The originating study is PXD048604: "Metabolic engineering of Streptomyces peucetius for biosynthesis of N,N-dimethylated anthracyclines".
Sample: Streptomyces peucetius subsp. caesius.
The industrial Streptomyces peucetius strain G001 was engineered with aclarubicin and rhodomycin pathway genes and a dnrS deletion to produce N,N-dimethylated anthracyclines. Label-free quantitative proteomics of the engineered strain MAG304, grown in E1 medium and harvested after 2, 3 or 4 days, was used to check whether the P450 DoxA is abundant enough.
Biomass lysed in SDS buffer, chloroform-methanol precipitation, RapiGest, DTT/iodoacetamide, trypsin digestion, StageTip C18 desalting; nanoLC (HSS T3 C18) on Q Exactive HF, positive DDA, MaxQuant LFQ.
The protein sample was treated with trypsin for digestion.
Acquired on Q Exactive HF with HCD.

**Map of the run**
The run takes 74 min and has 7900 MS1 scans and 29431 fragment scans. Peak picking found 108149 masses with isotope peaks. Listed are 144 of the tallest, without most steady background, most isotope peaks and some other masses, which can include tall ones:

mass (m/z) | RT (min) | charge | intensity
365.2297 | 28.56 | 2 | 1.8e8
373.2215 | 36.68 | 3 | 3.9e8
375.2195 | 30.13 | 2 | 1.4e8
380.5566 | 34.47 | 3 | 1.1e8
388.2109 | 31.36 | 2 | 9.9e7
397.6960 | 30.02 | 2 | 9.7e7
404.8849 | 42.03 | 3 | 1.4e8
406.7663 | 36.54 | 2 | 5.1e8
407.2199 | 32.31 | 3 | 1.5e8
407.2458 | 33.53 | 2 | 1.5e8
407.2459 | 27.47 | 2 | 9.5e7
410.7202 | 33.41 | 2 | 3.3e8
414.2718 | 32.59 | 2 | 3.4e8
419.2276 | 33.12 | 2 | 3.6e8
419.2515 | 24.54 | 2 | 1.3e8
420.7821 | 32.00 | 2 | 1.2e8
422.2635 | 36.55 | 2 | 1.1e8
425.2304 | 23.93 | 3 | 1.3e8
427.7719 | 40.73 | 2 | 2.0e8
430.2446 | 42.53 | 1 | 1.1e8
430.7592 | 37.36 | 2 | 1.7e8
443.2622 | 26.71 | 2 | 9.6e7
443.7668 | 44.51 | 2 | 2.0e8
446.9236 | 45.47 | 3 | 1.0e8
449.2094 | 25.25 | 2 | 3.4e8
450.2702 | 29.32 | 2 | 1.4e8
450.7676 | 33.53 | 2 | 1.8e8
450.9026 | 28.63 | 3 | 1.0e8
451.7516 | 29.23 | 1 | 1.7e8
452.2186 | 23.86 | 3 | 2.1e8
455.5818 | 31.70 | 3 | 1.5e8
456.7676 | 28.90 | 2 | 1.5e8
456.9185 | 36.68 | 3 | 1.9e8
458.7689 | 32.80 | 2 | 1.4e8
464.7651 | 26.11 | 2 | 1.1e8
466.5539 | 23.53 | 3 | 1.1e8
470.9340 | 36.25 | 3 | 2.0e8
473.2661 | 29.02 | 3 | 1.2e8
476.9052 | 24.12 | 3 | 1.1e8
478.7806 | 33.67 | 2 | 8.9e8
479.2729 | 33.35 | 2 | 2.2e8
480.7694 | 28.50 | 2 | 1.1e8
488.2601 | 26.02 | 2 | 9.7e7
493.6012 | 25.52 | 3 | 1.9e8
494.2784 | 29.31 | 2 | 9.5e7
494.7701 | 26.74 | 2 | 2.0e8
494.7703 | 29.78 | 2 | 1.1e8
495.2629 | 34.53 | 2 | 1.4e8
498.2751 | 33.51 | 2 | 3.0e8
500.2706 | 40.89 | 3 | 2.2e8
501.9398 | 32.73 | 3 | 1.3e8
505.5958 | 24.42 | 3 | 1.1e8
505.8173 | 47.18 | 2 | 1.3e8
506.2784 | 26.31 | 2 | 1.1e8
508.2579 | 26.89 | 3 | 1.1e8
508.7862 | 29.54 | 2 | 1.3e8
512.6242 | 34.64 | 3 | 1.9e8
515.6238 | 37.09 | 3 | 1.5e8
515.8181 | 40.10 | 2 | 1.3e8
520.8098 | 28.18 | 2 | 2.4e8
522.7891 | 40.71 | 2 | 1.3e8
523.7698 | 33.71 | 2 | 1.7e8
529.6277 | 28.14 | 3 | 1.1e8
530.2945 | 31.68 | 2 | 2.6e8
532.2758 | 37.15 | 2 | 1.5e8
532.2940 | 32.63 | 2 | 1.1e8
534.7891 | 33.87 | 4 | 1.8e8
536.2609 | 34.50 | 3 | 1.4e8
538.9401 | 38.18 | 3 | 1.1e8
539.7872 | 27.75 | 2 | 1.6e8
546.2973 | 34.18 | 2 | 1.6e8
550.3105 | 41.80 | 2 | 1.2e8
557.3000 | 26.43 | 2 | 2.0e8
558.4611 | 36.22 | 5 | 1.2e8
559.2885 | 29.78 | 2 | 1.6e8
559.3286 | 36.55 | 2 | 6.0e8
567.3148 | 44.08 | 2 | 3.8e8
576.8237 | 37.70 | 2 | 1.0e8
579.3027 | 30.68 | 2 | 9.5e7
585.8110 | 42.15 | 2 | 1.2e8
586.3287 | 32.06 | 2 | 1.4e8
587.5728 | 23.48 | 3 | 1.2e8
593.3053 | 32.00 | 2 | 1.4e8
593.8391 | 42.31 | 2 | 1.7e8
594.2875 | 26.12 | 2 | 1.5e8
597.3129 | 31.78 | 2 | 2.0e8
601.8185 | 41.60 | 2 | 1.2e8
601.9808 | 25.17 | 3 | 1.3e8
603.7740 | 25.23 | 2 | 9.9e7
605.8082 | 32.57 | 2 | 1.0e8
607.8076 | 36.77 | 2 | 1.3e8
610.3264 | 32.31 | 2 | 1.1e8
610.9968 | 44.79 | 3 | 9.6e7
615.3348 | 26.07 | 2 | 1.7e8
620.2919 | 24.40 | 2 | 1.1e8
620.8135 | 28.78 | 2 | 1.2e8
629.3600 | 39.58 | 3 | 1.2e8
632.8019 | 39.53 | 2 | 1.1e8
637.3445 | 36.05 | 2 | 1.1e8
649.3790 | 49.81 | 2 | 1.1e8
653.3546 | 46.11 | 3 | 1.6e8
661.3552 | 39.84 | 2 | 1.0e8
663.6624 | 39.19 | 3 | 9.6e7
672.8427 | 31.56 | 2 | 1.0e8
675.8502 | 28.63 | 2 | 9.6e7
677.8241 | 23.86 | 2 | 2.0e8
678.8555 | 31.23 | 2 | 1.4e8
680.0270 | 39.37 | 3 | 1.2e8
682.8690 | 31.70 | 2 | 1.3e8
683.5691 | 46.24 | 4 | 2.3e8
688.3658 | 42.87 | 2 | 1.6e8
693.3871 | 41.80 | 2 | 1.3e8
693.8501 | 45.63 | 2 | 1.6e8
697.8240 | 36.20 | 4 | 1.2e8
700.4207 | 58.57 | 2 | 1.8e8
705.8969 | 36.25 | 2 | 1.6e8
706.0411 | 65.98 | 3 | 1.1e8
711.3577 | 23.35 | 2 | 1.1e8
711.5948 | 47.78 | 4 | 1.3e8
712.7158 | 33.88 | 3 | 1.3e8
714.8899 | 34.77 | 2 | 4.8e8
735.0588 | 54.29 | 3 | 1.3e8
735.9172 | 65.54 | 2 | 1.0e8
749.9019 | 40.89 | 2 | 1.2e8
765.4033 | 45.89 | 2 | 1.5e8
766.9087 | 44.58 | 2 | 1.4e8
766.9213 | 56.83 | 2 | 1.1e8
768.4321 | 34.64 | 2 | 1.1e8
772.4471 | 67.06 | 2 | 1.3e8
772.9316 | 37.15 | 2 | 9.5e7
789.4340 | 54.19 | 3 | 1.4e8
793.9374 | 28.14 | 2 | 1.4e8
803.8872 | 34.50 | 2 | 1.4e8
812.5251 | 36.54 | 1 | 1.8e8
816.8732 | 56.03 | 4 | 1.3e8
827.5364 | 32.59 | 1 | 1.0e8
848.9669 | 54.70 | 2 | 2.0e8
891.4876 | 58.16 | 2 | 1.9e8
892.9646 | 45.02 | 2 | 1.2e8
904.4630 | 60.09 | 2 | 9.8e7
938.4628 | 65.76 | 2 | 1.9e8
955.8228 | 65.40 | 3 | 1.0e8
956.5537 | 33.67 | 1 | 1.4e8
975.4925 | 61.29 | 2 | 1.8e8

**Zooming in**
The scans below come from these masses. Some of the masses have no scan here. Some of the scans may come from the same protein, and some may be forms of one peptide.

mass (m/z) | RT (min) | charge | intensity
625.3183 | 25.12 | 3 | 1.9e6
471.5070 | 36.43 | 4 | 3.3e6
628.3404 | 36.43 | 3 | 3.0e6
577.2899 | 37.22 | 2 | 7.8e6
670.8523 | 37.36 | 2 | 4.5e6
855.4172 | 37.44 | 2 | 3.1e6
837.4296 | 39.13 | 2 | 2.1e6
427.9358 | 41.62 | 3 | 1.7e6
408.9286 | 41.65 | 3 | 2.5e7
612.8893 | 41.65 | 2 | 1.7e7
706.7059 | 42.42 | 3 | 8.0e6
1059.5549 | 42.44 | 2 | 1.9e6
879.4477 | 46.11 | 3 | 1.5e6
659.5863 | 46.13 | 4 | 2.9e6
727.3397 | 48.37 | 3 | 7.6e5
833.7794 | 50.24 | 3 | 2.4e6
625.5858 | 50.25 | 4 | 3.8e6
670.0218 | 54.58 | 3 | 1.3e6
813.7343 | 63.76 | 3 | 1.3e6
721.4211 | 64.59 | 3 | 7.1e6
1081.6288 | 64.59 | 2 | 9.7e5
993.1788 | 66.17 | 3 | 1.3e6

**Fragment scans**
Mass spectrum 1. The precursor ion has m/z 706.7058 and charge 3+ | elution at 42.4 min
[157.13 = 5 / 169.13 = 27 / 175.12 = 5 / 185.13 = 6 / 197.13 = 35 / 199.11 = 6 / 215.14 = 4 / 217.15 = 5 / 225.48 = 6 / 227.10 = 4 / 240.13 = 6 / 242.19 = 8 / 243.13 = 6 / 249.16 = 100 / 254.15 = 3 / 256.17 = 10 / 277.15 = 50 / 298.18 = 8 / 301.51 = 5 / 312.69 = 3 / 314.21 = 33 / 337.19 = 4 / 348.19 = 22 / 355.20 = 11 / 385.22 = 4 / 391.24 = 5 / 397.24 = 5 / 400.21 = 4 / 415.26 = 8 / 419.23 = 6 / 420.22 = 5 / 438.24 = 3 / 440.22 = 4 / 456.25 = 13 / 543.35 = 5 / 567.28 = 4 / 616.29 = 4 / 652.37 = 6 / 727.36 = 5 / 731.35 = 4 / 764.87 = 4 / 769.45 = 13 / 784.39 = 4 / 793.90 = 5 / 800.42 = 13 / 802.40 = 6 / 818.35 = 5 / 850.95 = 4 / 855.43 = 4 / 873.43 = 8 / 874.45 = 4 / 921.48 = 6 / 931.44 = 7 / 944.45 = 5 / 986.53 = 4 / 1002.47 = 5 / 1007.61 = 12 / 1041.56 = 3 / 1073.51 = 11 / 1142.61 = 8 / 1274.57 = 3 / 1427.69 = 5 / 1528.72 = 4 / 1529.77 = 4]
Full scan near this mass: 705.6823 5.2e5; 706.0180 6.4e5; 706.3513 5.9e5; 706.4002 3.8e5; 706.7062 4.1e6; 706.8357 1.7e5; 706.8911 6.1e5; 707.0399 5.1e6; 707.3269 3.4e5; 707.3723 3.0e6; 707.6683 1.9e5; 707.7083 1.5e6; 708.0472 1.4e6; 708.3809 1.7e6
Ranking:
#1 YLAALSDSEKAAEPEKTPVV 0.90
Peak labels: y2 (217.15); y3 (314.21); y4 (415.26); y5 (543.35); y7 (769.45); y7++ (385.22); y15++ (793.90); y18++ (921.48); b2 (277.15); b3 (348.19); b4 (419.23); y4-H2O (397.24); a2 (249.16); a4 (391.24); int LA-CO (157.13); int PV-CO (169.13); int LA (185.13); int PV (197.13); int TP (199.11); int EP (227.10); int LAA (256.17); int TPV (298.18); int PEK (355.20); int PEKT (456.25); int PEKTPV (652.37)

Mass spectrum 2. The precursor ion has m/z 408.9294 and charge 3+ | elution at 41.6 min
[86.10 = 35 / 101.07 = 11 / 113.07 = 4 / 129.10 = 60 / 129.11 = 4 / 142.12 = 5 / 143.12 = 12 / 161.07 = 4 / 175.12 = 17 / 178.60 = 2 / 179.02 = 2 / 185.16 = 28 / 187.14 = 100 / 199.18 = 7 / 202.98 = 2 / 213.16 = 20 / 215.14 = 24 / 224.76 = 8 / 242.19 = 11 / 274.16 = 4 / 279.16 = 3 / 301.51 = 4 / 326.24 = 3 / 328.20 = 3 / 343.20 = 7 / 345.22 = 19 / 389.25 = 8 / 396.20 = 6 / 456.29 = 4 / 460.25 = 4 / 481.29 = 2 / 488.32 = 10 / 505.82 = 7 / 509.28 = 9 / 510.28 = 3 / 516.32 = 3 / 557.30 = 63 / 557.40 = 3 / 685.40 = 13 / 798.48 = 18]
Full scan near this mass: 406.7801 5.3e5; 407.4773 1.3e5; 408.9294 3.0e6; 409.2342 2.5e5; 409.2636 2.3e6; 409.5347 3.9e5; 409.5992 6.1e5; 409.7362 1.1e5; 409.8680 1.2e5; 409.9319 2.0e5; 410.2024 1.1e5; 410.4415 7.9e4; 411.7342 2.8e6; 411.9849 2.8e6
Ranking:
#1 TLVLLKPDAVR 0.99
Peak labels: y1 (175.12); y3 (345.22); y4 (460.25); y5 (557.30); y5++ (279.16); y6 (685.40); y6++ (343.20); y7 (798.48); y8++ (456.29); y9++ (505.82); b2 (215.14); a2 (187.14); int LV-CO (185.16); int LV (213.16); int LK (242.19); int LVL (326.24); L/I immonium (86.10); R immonium (129.11)

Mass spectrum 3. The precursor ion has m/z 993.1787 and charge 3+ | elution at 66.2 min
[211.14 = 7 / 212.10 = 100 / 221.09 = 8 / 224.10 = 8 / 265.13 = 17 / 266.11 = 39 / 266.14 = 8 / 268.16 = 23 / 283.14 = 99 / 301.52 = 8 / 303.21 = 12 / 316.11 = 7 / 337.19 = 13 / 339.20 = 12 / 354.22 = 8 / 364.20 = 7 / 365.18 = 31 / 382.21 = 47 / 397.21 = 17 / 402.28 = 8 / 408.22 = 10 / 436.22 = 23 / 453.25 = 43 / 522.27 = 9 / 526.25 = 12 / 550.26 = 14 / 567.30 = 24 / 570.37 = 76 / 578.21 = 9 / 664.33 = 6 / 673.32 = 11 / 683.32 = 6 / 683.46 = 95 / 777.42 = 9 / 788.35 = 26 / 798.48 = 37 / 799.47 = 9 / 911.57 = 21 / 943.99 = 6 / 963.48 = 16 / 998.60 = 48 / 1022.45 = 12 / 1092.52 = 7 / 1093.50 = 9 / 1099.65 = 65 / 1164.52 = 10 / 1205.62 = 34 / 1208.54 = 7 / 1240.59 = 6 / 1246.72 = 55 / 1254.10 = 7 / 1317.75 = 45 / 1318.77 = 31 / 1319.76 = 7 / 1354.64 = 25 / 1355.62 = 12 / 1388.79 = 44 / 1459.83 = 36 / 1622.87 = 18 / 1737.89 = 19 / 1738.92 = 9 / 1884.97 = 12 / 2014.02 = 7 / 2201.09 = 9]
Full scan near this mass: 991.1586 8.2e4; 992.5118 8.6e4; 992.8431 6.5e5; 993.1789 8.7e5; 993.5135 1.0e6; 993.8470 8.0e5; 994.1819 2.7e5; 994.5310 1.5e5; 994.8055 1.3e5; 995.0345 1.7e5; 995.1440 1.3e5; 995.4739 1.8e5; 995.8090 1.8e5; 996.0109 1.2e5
Ranking:
#1 NPAVANPLGEEFDYAAAFTSLDLPAVKR isolated at M+1 0.99
Peak labels: y2 (303.21); y3 (402.28); y5 (570.37); y6 (683.46); y7 (798.48); y8 (911.57); y9 (998.60); y10 (1099.65); y11 (1246.72); y12 (1317.75); y13 (1388.79); y14 (1459.83); y15 (1622.87); y16 (1737.89); y17 (1884.97); y18 (2014.02); y22++ (1205.62); b2 (212.10); b3 (283.14); b4 (382.21); b5 (453.25); b6 (567.30); b7 (664.33); b8 (777.42); b10 (963.48); b11 (1092.52); b13 (1354.64); b3-H2O (265.13); b3-NH3 (266.11); b4-H2O (364.20); b4-NH3 (365.18); b5-NH3 (436.22); b6-NH3 (550.26); a4 (354.22); int PL (211.14); int PAV (268.16); int GEE (316.11); int PAVA (339.20); int PLGE (397.21); int PLGEE (526.25); int PLGEEF (673.32)

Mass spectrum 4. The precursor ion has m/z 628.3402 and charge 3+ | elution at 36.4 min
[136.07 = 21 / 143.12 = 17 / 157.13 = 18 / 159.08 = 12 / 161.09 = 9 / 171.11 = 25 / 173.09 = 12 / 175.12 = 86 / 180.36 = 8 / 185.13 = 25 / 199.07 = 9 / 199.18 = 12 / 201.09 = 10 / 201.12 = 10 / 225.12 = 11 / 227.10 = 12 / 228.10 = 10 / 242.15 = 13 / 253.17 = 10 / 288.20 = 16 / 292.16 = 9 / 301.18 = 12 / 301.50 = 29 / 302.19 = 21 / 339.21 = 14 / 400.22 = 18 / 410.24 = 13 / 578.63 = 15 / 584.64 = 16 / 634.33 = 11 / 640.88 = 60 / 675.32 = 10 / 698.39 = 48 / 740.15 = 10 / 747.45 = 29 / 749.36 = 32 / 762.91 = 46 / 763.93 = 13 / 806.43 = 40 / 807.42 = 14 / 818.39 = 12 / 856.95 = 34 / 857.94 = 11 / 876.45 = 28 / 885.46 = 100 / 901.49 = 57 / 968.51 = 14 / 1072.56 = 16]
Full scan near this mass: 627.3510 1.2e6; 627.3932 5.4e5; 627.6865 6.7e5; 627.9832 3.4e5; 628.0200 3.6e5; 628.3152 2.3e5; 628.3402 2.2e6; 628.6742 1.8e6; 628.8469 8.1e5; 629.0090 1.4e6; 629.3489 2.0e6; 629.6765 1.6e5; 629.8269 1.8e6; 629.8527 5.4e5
Ranking:
#1 IGTSEDTYIRPLAYKR 0.99
Peak labels: y1 (175.12); y6 (747.45); y10++ (640.88); y11++ (698.39); y12++ (762.91); y13++ (806.43); y14++ (856.95); y15++ (885.46); b2 (171.11); y15-H2O++ (876.45); a2 (143.12); int LA-CO (157.13); int GT (159.08); int LA (185.13); int YK (292.16); Y immonium (136.07)

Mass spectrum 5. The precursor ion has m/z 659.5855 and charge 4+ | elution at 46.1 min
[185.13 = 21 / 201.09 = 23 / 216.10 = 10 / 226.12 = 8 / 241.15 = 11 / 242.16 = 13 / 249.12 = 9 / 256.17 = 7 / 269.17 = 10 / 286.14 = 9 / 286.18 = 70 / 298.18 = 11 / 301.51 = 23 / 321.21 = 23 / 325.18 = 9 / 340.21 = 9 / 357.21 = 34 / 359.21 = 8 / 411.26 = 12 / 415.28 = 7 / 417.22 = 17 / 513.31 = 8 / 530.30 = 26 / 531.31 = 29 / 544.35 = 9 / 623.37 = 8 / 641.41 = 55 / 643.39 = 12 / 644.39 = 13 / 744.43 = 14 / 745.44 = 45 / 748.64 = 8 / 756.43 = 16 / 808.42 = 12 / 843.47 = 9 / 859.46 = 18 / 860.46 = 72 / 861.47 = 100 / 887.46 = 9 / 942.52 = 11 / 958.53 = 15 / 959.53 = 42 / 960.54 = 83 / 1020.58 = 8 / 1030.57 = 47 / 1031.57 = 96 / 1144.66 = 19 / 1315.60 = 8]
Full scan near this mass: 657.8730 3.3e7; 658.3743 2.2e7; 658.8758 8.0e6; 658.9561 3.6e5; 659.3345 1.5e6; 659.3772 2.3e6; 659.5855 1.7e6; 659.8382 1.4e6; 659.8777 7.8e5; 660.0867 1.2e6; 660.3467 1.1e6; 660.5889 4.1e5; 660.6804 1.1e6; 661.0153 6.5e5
Ranking:
#1 AEEFTTGGFRPVIGDDSVDPAAVRK isolated at M+1 0.60
#2 none of these 0.40
Peak labels: y5 (544.35); y6 (641.41); y6++ (321.21); y7 (756.43); b2 (201.09)

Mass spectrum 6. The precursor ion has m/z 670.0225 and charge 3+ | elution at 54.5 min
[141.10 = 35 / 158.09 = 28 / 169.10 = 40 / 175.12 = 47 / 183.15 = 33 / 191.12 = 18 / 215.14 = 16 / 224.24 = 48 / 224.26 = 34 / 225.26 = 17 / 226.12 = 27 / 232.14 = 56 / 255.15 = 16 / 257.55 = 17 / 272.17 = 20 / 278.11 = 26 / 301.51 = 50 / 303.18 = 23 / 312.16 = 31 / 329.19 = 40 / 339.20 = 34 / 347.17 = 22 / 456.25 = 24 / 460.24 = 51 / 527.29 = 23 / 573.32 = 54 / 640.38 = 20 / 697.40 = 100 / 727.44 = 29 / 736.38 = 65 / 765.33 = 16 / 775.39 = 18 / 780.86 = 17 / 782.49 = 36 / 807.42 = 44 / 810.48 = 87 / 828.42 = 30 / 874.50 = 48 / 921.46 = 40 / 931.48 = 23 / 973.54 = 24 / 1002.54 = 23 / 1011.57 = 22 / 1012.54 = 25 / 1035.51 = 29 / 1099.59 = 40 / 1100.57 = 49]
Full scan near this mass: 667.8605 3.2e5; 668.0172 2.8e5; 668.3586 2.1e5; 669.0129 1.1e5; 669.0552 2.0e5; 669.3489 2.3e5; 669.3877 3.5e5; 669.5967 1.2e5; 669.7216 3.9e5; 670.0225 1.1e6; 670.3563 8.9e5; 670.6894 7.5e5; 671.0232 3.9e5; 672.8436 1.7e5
Ranking:
#1 ARIDALGLYNNAYLMGPR 0.99
Peak labels: y1 (175.12); y2 (272.17); y3 (329.19); y4 (460.24); y5 (573.32); y6 (736.38); y7 (807.42); y8 (921.46); y9 (1035.51); b4 (456.25); b5 (527.29); b6 (640.38); b7 (697.40); b8 (810.48); b9 (973.54); y1-NH3 (158.09); y2-NH3 (255.15); y3-NH3 (312.16); a8 (782.49); int YN (278.11)

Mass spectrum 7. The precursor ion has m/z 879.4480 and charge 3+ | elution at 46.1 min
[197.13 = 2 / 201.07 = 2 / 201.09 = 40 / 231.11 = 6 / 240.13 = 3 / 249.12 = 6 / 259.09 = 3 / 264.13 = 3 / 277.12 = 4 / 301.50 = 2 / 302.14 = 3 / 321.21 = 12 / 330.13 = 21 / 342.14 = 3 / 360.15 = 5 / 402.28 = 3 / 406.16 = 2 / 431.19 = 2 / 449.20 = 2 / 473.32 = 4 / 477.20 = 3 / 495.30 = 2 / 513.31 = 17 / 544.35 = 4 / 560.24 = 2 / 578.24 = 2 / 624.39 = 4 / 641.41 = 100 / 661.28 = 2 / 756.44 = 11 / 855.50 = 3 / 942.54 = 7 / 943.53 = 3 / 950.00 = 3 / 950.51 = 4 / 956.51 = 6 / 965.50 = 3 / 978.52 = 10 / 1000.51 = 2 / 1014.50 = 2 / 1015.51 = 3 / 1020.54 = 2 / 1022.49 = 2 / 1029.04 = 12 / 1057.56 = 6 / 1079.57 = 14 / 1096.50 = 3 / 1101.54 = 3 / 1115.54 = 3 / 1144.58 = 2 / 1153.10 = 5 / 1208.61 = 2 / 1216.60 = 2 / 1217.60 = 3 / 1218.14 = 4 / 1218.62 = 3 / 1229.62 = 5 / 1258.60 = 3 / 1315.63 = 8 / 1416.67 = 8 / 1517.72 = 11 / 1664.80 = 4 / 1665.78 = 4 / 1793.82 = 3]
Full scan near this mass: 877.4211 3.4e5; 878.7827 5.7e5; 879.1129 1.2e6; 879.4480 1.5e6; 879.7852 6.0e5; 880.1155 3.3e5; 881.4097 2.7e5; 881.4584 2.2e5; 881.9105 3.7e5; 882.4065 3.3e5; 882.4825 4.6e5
Ranking:
#1 AEEFTTGGFRPVIGDDSVDPAAVRK isolated at M+2 0.99
Peak labels: y3 (402.28); y4 (473.32); y5 (544.35); y6 (641.41); y6++ (321.21); y7 (756.44); y8 (855.50); y9 (942.54); y10 (1057.56); y12 (1229.62); y18++ (950.00); y19++ (978.52); y20++ (1029.04); y21++ (1079.57); y22++ (1153.10); b2 (201.09); b3 (330.13); b4 (477.20); b5 (578.24); b10 (1096.50); y6-NH3 (624.39); y20-NH3++ (1020.54); y22-NH3++ (1144.58); y23-H2O++ (1208.61); b5-H2O (560.24); b6-H2O (661.28); a3 (302.14); a4 (449.20); int PV (197.13); int FT-H2O (231.11); int PAA (240.13); int FT (249.12); int EE (259.09); int EF (277.12); int EEF (406.16); int PAAVR (495.30); y18++ 13C (950.51)

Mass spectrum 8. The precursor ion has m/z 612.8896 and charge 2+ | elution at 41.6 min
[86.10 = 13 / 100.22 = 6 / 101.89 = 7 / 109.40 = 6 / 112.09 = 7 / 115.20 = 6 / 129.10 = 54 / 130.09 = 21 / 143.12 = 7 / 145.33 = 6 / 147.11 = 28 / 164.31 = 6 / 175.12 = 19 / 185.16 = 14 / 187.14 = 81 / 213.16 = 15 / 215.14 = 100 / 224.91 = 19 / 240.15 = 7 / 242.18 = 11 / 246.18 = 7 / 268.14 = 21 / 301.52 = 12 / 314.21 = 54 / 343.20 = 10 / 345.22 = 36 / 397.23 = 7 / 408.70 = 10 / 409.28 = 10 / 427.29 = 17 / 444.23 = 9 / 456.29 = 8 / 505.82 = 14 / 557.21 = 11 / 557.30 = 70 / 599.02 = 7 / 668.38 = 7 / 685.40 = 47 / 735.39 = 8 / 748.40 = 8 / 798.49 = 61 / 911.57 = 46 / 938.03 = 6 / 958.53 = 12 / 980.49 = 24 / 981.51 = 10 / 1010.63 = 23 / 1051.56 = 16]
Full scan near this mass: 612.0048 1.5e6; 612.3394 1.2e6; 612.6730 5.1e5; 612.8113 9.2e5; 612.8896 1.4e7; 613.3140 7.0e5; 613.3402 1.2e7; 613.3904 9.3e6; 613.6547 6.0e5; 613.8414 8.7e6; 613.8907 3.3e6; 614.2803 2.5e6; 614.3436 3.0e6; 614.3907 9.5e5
The same neutral mass as scan 2, in a different charge state and at about the same time. The peaks in common include scan 2's y1, y3, y5, y6, y6++, y7, y8++ and y9++.
Ranking:
#1 TLVLLKPDAVR 0.99
Peak labels: y1 (175.12); y3 (345.22); y5 (557.30); y6 (685.40); y6++ (343.20); y7 (798.49); y8 (911.57); y8++ (456.29); y9 (1010.63); y9++ (505.82); b2 (215.14); b3 (314.21); b4 (427.29); y6-NH3 (668.38); b4-H2O (409.28); a2 (187.14); int LV-CO (185.16); int LV (213.16); int LK (242.18); L/I immonium (86.10); R-NH3 immonium (112.09)

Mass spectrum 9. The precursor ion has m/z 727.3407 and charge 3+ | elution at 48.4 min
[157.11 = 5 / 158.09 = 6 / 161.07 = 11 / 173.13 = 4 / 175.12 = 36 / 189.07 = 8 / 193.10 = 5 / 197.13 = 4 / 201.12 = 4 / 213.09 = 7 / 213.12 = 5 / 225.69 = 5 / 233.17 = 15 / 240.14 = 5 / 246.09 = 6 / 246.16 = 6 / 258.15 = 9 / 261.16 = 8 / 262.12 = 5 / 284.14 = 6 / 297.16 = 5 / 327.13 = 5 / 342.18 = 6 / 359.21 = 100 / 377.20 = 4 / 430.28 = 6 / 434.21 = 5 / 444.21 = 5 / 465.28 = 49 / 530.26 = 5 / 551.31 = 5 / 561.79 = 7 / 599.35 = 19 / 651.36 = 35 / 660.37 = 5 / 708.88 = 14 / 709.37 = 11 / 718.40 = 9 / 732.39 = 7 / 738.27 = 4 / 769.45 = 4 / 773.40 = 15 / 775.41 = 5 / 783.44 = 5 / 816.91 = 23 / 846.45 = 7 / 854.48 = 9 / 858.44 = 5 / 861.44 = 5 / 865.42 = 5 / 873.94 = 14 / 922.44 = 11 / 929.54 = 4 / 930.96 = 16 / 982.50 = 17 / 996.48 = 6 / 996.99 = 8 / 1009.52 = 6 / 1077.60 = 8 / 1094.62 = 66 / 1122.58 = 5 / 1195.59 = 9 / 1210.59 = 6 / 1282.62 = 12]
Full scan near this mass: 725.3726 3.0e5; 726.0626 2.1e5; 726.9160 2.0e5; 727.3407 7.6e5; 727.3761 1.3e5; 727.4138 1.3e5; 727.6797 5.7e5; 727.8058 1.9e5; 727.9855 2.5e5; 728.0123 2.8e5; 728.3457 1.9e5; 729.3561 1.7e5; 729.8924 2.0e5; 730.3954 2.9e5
Ranking:
#1 GMMNNSEDSLGDLRTELAAR 0.99
Peak labels: y1 (175.12); y2 (246.16); y4 (430.28); y6 (660.37); y8++ (465.28); y10++ (551.31); y12++ (651.36); y13++ (708.88); y14++ (773.40); y15++ (816.91); y16++ (873.94); y17++ (930.96); y18++ (996.48); b2 (189.07); y1-H2O (157.11); y1-NH3 (158.09); y16-NH3++ (865.42); y17-NH3++ (922.44); a2 (161.07); int SLG-H2O (240.14); int SLG (258.15)

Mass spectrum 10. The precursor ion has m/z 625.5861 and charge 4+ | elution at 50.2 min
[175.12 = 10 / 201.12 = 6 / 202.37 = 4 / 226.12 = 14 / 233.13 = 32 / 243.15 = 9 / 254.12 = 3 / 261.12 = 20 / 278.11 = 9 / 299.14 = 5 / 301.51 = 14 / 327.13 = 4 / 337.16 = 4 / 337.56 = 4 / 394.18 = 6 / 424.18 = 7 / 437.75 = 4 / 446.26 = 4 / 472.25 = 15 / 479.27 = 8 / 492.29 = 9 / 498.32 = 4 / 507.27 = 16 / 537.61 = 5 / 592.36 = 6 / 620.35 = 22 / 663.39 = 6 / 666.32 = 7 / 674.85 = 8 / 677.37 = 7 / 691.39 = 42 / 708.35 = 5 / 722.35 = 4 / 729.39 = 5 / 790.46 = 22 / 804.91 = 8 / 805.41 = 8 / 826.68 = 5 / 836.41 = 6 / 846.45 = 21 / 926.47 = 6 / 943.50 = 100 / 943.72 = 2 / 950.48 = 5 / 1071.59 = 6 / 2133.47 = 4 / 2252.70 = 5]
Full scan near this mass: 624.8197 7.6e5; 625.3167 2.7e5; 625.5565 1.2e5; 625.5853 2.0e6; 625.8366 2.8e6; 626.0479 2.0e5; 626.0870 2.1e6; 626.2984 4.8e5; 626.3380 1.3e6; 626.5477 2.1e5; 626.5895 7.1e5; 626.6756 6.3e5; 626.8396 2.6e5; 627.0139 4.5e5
Ranking:
#1 AGAHGLLAVTPYYNKPPQEGLFR 0.99
Peak labels: y1 (175.12); y4 (492.29); y7 (846.45); y8 (943.50); y8++ (472.25); y9 (1071.59); y11++ (674.85); y13++ (804.91); b4 (337.16); b5 (394.18); b6 (507.27); b7 (620.35); b8 (691.39); b9 (790.46); b10++ (446.26); y8-NH3 (926.47); a6 (479.27); a7 (592.36); a8 (663.39); int VT (201.12); int PQ (226.12); int PY-CO (233.13); int NK (243.15); int PY (261.12); int YN (278.11); int YY-CO (299.14); int YY (327.13); int PYY (424.18); int PYYNK (666.32); y13++ 13C (805.41)

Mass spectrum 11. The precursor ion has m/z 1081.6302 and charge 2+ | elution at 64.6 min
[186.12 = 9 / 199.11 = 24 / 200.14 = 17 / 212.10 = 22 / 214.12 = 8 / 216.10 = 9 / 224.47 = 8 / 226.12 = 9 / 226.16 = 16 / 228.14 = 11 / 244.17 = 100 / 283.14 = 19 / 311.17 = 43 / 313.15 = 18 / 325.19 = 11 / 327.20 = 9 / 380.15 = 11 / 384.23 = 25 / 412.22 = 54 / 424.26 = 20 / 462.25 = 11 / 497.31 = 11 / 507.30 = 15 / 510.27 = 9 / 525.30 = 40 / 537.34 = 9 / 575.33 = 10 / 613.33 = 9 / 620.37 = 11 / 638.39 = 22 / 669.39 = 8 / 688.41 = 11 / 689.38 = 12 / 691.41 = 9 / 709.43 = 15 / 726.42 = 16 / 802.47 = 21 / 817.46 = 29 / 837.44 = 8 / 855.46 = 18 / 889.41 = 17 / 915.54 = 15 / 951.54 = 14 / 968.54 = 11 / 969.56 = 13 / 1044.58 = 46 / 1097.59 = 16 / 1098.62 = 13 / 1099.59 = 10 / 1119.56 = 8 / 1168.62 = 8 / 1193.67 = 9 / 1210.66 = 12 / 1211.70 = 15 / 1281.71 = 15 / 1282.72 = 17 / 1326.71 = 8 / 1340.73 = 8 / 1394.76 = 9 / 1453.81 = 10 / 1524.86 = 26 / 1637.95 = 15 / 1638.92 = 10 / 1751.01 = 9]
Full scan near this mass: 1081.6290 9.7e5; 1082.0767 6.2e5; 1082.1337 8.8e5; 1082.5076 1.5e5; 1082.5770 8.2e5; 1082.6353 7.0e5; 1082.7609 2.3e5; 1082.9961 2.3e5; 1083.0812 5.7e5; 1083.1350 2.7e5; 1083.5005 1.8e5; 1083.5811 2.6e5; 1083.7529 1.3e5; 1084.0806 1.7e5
Ranking:
#1 TPNVLIALELEGKNELAIPK 0.99
Peak labels: y2 (244.17); y9 (969.56); y10 (1098.62); y11 (1211.70); y12 (1340.73); y13 (1453.81); y14 (1524.86); y15 (1637.95); y16 (1751.01); b2 (199.11); b3 (313.15); b4 (412.22); b5 (525.30); b6 (638.39); b7 (709.43); b9 (951.54); b11 (1193.67); y2-H2O (226.16); b5-H2O (507.30); b6-H2O (620.37); b7-H2O (691.41); a4 (384.23); a5 (497.31); int GK (186.12); int PN (212.10); int NV (214.12); int PNV (311.17); int NVL (327.20); int PNVL (424.26); int PNVLI (537.34)

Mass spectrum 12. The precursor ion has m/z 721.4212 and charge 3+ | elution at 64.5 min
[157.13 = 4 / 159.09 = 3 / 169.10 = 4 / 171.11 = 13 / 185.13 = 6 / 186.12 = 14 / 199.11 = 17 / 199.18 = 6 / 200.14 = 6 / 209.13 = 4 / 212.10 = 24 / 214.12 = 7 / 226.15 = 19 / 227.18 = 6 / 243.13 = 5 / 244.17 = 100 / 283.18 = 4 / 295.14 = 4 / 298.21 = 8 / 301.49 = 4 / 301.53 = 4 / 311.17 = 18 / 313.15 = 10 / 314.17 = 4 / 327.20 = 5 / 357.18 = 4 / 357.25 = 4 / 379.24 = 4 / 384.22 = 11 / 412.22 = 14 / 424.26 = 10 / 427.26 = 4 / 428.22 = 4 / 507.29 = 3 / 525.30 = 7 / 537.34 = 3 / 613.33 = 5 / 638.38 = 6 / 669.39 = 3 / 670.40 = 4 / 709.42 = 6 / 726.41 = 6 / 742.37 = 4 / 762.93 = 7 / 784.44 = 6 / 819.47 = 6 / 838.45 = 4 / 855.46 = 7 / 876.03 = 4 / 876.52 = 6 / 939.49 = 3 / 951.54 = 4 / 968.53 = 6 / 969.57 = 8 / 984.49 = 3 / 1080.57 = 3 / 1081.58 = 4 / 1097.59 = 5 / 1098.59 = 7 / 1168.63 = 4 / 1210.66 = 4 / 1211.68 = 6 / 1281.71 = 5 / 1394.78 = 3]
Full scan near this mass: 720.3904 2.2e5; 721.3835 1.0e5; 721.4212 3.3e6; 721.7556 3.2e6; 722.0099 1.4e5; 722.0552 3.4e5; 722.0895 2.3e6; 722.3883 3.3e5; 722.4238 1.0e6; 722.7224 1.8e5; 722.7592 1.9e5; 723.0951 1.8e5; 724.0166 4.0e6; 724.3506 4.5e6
Same neutral mass as scan 11, in a different charge state and at about the same time. The peaks in common include scan 11's b4, b5, b6, b7, b9, y2, y9 and y11.
Ranking:
#1 TPNVLIALELEGKNELAIPK 0.99
Peak labels: y2 (244.17); y3 (357.25); y6 (670.40); y7 (784.44); y9 (969.57); y10 (1098.59); y11 (1211.68); y14++ (762.93); y15++ (819.47); y16++ (876.03); b2 (199.11); b3 (313.15); b4 (412.22); b5 (525.30); b6 (638.38); b7 (709.42); b9 (951.54); y2-H2O (226.15); y7-NH3++ (384.22); y10-NH3 (1081.58); b3-H2O (295.14); b5-H2O (507.29); a2 (171.11); int IA-CO (157.13); int IA (185.13); int GK (186.12); int LI-CO (199.18); int PN (212.10); int NV (214.12); int LI (227.18); int LE (243.13); int LIA (298.21); int PNV (311.17); int ALE (314.17); int NEL (357.18); int PNVL (424.26)

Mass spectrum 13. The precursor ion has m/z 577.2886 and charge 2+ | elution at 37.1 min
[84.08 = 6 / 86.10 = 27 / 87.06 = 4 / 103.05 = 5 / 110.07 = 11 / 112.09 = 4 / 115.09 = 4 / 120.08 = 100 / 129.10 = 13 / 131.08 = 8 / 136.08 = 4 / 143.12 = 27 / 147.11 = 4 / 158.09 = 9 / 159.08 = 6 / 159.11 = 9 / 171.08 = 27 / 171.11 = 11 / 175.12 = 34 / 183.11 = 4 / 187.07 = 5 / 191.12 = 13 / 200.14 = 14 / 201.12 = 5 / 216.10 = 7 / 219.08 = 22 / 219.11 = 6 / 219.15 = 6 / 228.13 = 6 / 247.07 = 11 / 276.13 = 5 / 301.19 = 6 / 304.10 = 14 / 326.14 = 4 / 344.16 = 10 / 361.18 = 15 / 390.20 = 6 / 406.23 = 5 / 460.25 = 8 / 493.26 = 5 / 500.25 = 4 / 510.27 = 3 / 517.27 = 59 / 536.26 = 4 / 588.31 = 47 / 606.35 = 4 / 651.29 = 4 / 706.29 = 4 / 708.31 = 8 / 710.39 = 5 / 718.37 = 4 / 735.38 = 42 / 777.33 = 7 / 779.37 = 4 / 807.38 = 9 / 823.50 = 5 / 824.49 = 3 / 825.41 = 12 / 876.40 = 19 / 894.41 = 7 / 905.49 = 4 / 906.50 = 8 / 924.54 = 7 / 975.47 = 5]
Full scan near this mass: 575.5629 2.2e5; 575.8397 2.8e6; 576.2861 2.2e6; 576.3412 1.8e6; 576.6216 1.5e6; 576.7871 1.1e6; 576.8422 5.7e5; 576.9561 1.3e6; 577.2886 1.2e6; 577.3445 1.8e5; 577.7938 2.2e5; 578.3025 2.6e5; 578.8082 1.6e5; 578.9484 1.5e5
Ranking: unknown

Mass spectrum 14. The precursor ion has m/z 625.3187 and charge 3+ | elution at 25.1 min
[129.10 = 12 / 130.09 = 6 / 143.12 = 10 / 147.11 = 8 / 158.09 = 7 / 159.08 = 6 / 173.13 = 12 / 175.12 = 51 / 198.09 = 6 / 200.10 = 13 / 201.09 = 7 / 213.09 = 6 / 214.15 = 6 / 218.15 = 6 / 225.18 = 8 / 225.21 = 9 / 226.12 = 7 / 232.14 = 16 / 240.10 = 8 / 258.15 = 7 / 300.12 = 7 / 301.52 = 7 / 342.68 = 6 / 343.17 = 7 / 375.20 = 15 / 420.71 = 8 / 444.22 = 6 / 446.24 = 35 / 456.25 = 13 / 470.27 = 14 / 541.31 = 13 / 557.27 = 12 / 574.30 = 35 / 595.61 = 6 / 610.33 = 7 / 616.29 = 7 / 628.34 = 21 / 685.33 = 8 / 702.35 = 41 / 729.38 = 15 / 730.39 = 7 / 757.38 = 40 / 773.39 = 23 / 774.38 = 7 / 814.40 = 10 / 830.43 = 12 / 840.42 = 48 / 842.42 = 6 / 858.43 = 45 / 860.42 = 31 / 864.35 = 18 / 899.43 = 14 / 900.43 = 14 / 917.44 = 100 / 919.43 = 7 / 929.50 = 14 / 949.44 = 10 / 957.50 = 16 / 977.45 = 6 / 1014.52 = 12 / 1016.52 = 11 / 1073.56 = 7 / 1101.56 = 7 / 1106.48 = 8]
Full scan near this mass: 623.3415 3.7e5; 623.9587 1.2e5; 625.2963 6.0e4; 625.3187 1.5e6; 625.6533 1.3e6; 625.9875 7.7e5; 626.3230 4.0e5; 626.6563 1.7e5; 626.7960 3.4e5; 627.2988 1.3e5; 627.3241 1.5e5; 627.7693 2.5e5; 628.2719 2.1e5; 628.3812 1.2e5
Ranking:
#1 LRAEASETVGSAQQAAER 0.99
Peak labels: y1 (175.12); y3 (375.20); y4 (446.24); y5 (574.30); y6 (702.35); y7 (773.39); y8 (860.42); y9 (917.44); y10 (1016.52); b4 (470.27); b5 (541.31); b6 (628.34); b7 (757.38); b8 (858.43); b9 (957.50); b10 (1014.52); b11 (1101.56); y1-NH3 (158.09); y5-NH3 (557.27); y6-NH3 (685.33); y6-H2O++ (342.68); y8-H2O (842.42); y9-H2O (899.43); y9-NH3 (900.43); b6-H2O (610.33); b8-H2O (840.42); b8-H2O++ (420.71); a8 (830.43); a9 (929.50); a11 (1073.56); int AS (159.08); int AQ (200.10); int AE (201.09); int TVG (258.15)

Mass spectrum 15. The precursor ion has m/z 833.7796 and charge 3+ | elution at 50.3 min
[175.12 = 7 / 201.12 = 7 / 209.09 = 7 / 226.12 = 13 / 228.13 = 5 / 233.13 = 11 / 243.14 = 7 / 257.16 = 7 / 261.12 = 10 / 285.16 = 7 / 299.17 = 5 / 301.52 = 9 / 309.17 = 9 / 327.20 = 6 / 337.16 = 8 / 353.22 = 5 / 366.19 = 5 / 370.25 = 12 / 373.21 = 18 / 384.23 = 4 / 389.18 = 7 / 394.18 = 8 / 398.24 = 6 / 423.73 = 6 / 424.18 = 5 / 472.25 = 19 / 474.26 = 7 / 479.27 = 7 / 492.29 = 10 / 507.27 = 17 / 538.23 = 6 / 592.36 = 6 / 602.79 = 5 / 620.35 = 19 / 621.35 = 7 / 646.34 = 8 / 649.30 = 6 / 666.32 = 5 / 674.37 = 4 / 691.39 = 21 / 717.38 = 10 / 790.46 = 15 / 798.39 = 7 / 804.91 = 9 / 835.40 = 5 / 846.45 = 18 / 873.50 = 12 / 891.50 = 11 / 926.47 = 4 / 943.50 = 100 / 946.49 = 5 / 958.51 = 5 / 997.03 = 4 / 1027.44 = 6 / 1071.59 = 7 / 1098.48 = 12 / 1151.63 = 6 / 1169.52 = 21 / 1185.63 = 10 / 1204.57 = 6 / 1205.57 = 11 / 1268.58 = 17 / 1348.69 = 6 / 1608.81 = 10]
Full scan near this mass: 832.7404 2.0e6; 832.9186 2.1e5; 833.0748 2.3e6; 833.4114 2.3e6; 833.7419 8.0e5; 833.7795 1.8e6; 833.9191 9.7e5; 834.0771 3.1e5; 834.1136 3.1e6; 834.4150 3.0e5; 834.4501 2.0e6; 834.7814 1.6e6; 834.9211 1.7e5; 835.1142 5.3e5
The same neutral mass as scan 10, at another charge and at about the same time. The peaks in common include scan 10's b9, y1, y4, y7, y8, y8++, y9 and y13++.
Ranking:
#1 AGAHGLLAVTPYYNKPPQEGLFR 0.99
Peak labels: y1 (175.12); y4 (492.29); y5 (621.35); y7 (846.45); y7++ (423.73); y8 (943.50); y8++ (472.25); y9 (1071.59); y10 (1185.63); y11 (1348.69); y13 (1608.81); y13++ (804.91); y17++ (997.03); b4 (337.16); b5 (394.18); b6 (507.27); b7 (620.35); b8 (691.39); b9 (790.46); b10 (891.50); b12 (1151.63); y6-H2O++ (366.19); y8-NH3 (926.47); b10-H2O (873.50); a4 (309.17); a6 (479.27); a7 (592.36); int VT (201.12); int PQ (226.12); int PY-CO (233.13); int NK (243.14); int PY (261.12); int PYY (424.18); int PYYN (538.23)

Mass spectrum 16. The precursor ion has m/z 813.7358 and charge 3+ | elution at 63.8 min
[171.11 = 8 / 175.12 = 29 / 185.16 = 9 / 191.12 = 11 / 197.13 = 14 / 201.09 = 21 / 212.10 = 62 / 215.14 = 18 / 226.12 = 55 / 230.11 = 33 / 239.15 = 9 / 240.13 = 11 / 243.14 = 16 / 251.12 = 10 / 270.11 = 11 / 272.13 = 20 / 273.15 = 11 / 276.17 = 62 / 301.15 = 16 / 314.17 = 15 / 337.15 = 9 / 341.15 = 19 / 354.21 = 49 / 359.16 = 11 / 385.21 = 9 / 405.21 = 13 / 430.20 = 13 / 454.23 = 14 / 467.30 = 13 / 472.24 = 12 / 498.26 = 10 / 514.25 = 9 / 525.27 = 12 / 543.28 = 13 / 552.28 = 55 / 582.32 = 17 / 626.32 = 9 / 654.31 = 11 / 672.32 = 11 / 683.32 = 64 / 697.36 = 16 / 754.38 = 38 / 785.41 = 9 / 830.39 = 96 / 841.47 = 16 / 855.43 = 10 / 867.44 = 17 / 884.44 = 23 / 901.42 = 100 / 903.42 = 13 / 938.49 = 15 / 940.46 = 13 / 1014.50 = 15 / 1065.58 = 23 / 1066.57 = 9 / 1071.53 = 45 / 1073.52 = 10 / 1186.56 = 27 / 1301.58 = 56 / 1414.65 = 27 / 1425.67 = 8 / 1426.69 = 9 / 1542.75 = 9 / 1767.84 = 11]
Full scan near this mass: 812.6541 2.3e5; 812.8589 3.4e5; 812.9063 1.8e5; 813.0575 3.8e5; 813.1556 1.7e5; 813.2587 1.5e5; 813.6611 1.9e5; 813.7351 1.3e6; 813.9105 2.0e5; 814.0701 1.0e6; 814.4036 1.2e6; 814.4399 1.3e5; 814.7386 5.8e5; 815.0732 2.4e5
Ranking:
#1 ASAAELEPQKIDDGLAFMFETR 0.99
Peak labels: y1 (175.12); y2 (276.17); y3 (405.21); y4 (552.28); y5 (683.32); y6 (830.39); y7 (901.42); y8 (1014.50); y9 (1071.53); y10 (1186.56); y11 (1301.58); y12 (1414.65); y13 (1542.75); y15++ (884.44); b3 (230.11); b4 (301.15); b5 (430.20); b6 (543.28); b7 (672.32); b14 (1425.67); y16-NH3++ (940.46); b3-H2O (212.10); b6-H2O (525.27); b7-H2O (654.31); b20-H2O++ (1073.52); a4 (273.15); int GL (171.11); int AE (201.09); int EL-CO (215.14); int PQ (226.12); int EL (243.14); int AAE (272.13); int AEL (314.17); int PQK (354.21); int SAAE (359.16); int PQKI (467.30); int KIDD (472.24); int PQKIDD (697.36)

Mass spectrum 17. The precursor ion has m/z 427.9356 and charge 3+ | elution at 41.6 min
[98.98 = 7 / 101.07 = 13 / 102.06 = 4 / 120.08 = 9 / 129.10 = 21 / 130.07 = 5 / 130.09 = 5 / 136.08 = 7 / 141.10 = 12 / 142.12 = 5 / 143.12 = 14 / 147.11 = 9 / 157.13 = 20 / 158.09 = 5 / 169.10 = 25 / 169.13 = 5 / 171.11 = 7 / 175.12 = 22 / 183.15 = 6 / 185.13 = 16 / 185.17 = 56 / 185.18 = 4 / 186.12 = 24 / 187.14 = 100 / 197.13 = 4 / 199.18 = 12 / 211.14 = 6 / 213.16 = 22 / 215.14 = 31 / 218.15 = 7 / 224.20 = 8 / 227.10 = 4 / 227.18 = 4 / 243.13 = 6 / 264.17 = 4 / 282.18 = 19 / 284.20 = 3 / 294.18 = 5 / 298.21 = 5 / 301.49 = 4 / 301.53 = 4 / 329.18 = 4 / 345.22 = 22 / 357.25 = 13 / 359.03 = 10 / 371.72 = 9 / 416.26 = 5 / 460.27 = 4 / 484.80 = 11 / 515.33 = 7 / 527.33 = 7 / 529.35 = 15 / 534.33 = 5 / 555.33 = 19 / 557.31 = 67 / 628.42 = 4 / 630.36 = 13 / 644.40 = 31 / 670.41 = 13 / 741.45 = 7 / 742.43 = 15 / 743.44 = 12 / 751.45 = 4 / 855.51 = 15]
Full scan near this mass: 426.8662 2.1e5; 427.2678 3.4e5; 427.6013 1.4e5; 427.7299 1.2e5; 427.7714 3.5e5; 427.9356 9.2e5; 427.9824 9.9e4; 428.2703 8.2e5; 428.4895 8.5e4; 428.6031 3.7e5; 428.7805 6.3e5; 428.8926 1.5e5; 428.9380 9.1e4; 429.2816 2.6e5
Compared with scan 2, this peptide measures about 57.02 Da heavier. The peaks in common include scan 2's b2, y1, y3 and y5. Moved by the same mass, divided by the ion's charge: scan 2's y6 to 742.43, y6++ to 371.72, y7 to 855.51, y8++ to 484.80, y9++ to 534.33.
Ranking:
#1 TLVLLK[Carbamidomethyl]PDAVR 0.90
Peak labels: y1 (175.12); y3 (345.22); y5 (557.31); y6 (742.43); y6++ (371.72); y7 (855.51); y8++ (484.80); y9++ (534.33); b2 (215.14); y1-NH3 (158.09); b2-H2O (197.13); a2 (187.14)

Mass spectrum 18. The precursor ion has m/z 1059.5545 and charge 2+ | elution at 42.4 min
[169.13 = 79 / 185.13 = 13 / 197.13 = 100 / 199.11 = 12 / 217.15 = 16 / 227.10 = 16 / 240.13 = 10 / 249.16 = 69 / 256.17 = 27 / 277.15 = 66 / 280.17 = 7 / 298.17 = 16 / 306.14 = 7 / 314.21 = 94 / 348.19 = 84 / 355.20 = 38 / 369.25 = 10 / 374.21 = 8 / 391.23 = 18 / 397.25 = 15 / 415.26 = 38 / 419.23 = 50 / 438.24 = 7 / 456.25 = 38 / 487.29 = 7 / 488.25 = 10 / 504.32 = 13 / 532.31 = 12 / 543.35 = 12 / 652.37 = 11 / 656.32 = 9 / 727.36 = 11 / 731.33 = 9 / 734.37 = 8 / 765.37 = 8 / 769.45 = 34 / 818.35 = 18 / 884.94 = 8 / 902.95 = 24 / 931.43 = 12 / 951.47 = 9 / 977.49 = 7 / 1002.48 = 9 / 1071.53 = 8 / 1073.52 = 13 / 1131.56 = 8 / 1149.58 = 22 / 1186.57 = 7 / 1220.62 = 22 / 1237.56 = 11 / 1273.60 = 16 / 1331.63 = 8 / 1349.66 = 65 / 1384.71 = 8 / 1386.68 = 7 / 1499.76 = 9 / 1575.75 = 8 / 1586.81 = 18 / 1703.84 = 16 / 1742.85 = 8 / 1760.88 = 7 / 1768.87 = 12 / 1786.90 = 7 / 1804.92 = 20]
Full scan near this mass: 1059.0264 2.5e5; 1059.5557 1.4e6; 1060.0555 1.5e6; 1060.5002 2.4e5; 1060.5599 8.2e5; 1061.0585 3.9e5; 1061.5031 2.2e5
The same neutral mass as scan 1, in a different charge state and at about the same time. The peaks in common include scan 1's b2, b3, b4, y2, y3, y4, y5 and y7.
Ranking:
#1 YLAALSDSEKAAEPEKTPVV 0.99
Peak labels: y2 (217.15); y3 (314.21); y4 (415.26); y5 (543.35); y7 (769.45); y14 (1499.76); y15 (1586.81); b2 (277.15); b3 (348.19); b4 (419.23); b5 (532.31); b7 (734.37); b11 (1149.58); b12 (1220.62); b13 (1349.66); b15 (1575.75); b16 (1703.84); b17++ (902.95); b18++ (951.47); y4-H2O (397.25); b11-H2O (1131.56); b17-H2O (1786.90); a2 (249.16); a4 (391.23); a5 (504.32); int PV-CO (169.13); int LA (185.13); int PV (197.13); int TP (199.11); int EP (227.10); int LAA (256.17); int TPV-H2O (280.17); int TPV (298.17); int PEK (355.20); int LAAL (369.25); int PEKT (456.25); int PEKTPV (652.37)

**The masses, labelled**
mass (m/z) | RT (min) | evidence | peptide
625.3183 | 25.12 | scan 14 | LRAEASETVGSAQQAAER
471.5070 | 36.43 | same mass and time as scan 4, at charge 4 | IGTSEDTYIRPLAYKR
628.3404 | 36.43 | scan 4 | IGTSEDTYIRPLAYKR
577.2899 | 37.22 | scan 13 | no label
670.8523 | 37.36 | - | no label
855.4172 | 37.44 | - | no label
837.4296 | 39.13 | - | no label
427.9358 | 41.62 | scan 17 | TLVLLK[Carbamidomethyl]PDAVR
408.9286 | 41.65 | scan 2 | TLVLLKPDAVR
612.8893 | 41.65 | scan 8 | TLVLLKPDAVR
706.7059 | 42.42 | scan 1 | YLAALSDSEKAAEPEKTPVV
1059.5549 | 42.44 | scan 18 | YLAALSDSEKAAEPEKTPVV
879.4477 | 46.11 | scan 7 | AEEFTTGGFRPVIGDDSVDPAAVRK isolated at M+2
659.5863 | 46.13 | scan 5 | AEEFTTGGFRPVIGDDSVDPAAVRK isolated at M+1 (uncertain)
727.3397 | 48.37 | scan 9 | GMMNNSEDSLGDLRTELAAR
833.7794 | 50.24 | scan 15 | AGAHGLLAVTPYYNKPPQEGLFR
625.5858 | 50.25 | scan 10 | AGAHGLLAVTPYYNKPPQEGLFR
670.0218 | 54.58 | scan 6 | ARIDALGLYNNAYLMGPR
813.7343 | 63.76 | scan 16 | ASAAELEPQKIDDGLAFMFETR
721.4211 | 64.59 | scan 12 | TPNVLIALELEGKNELAIPK
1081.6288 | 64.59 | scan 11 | TPNVLIALELEGKNELAIPK
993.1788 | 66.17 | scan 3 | NPAVANPLGEEFDYAAAFTSLDLPAVKR isolated at M+1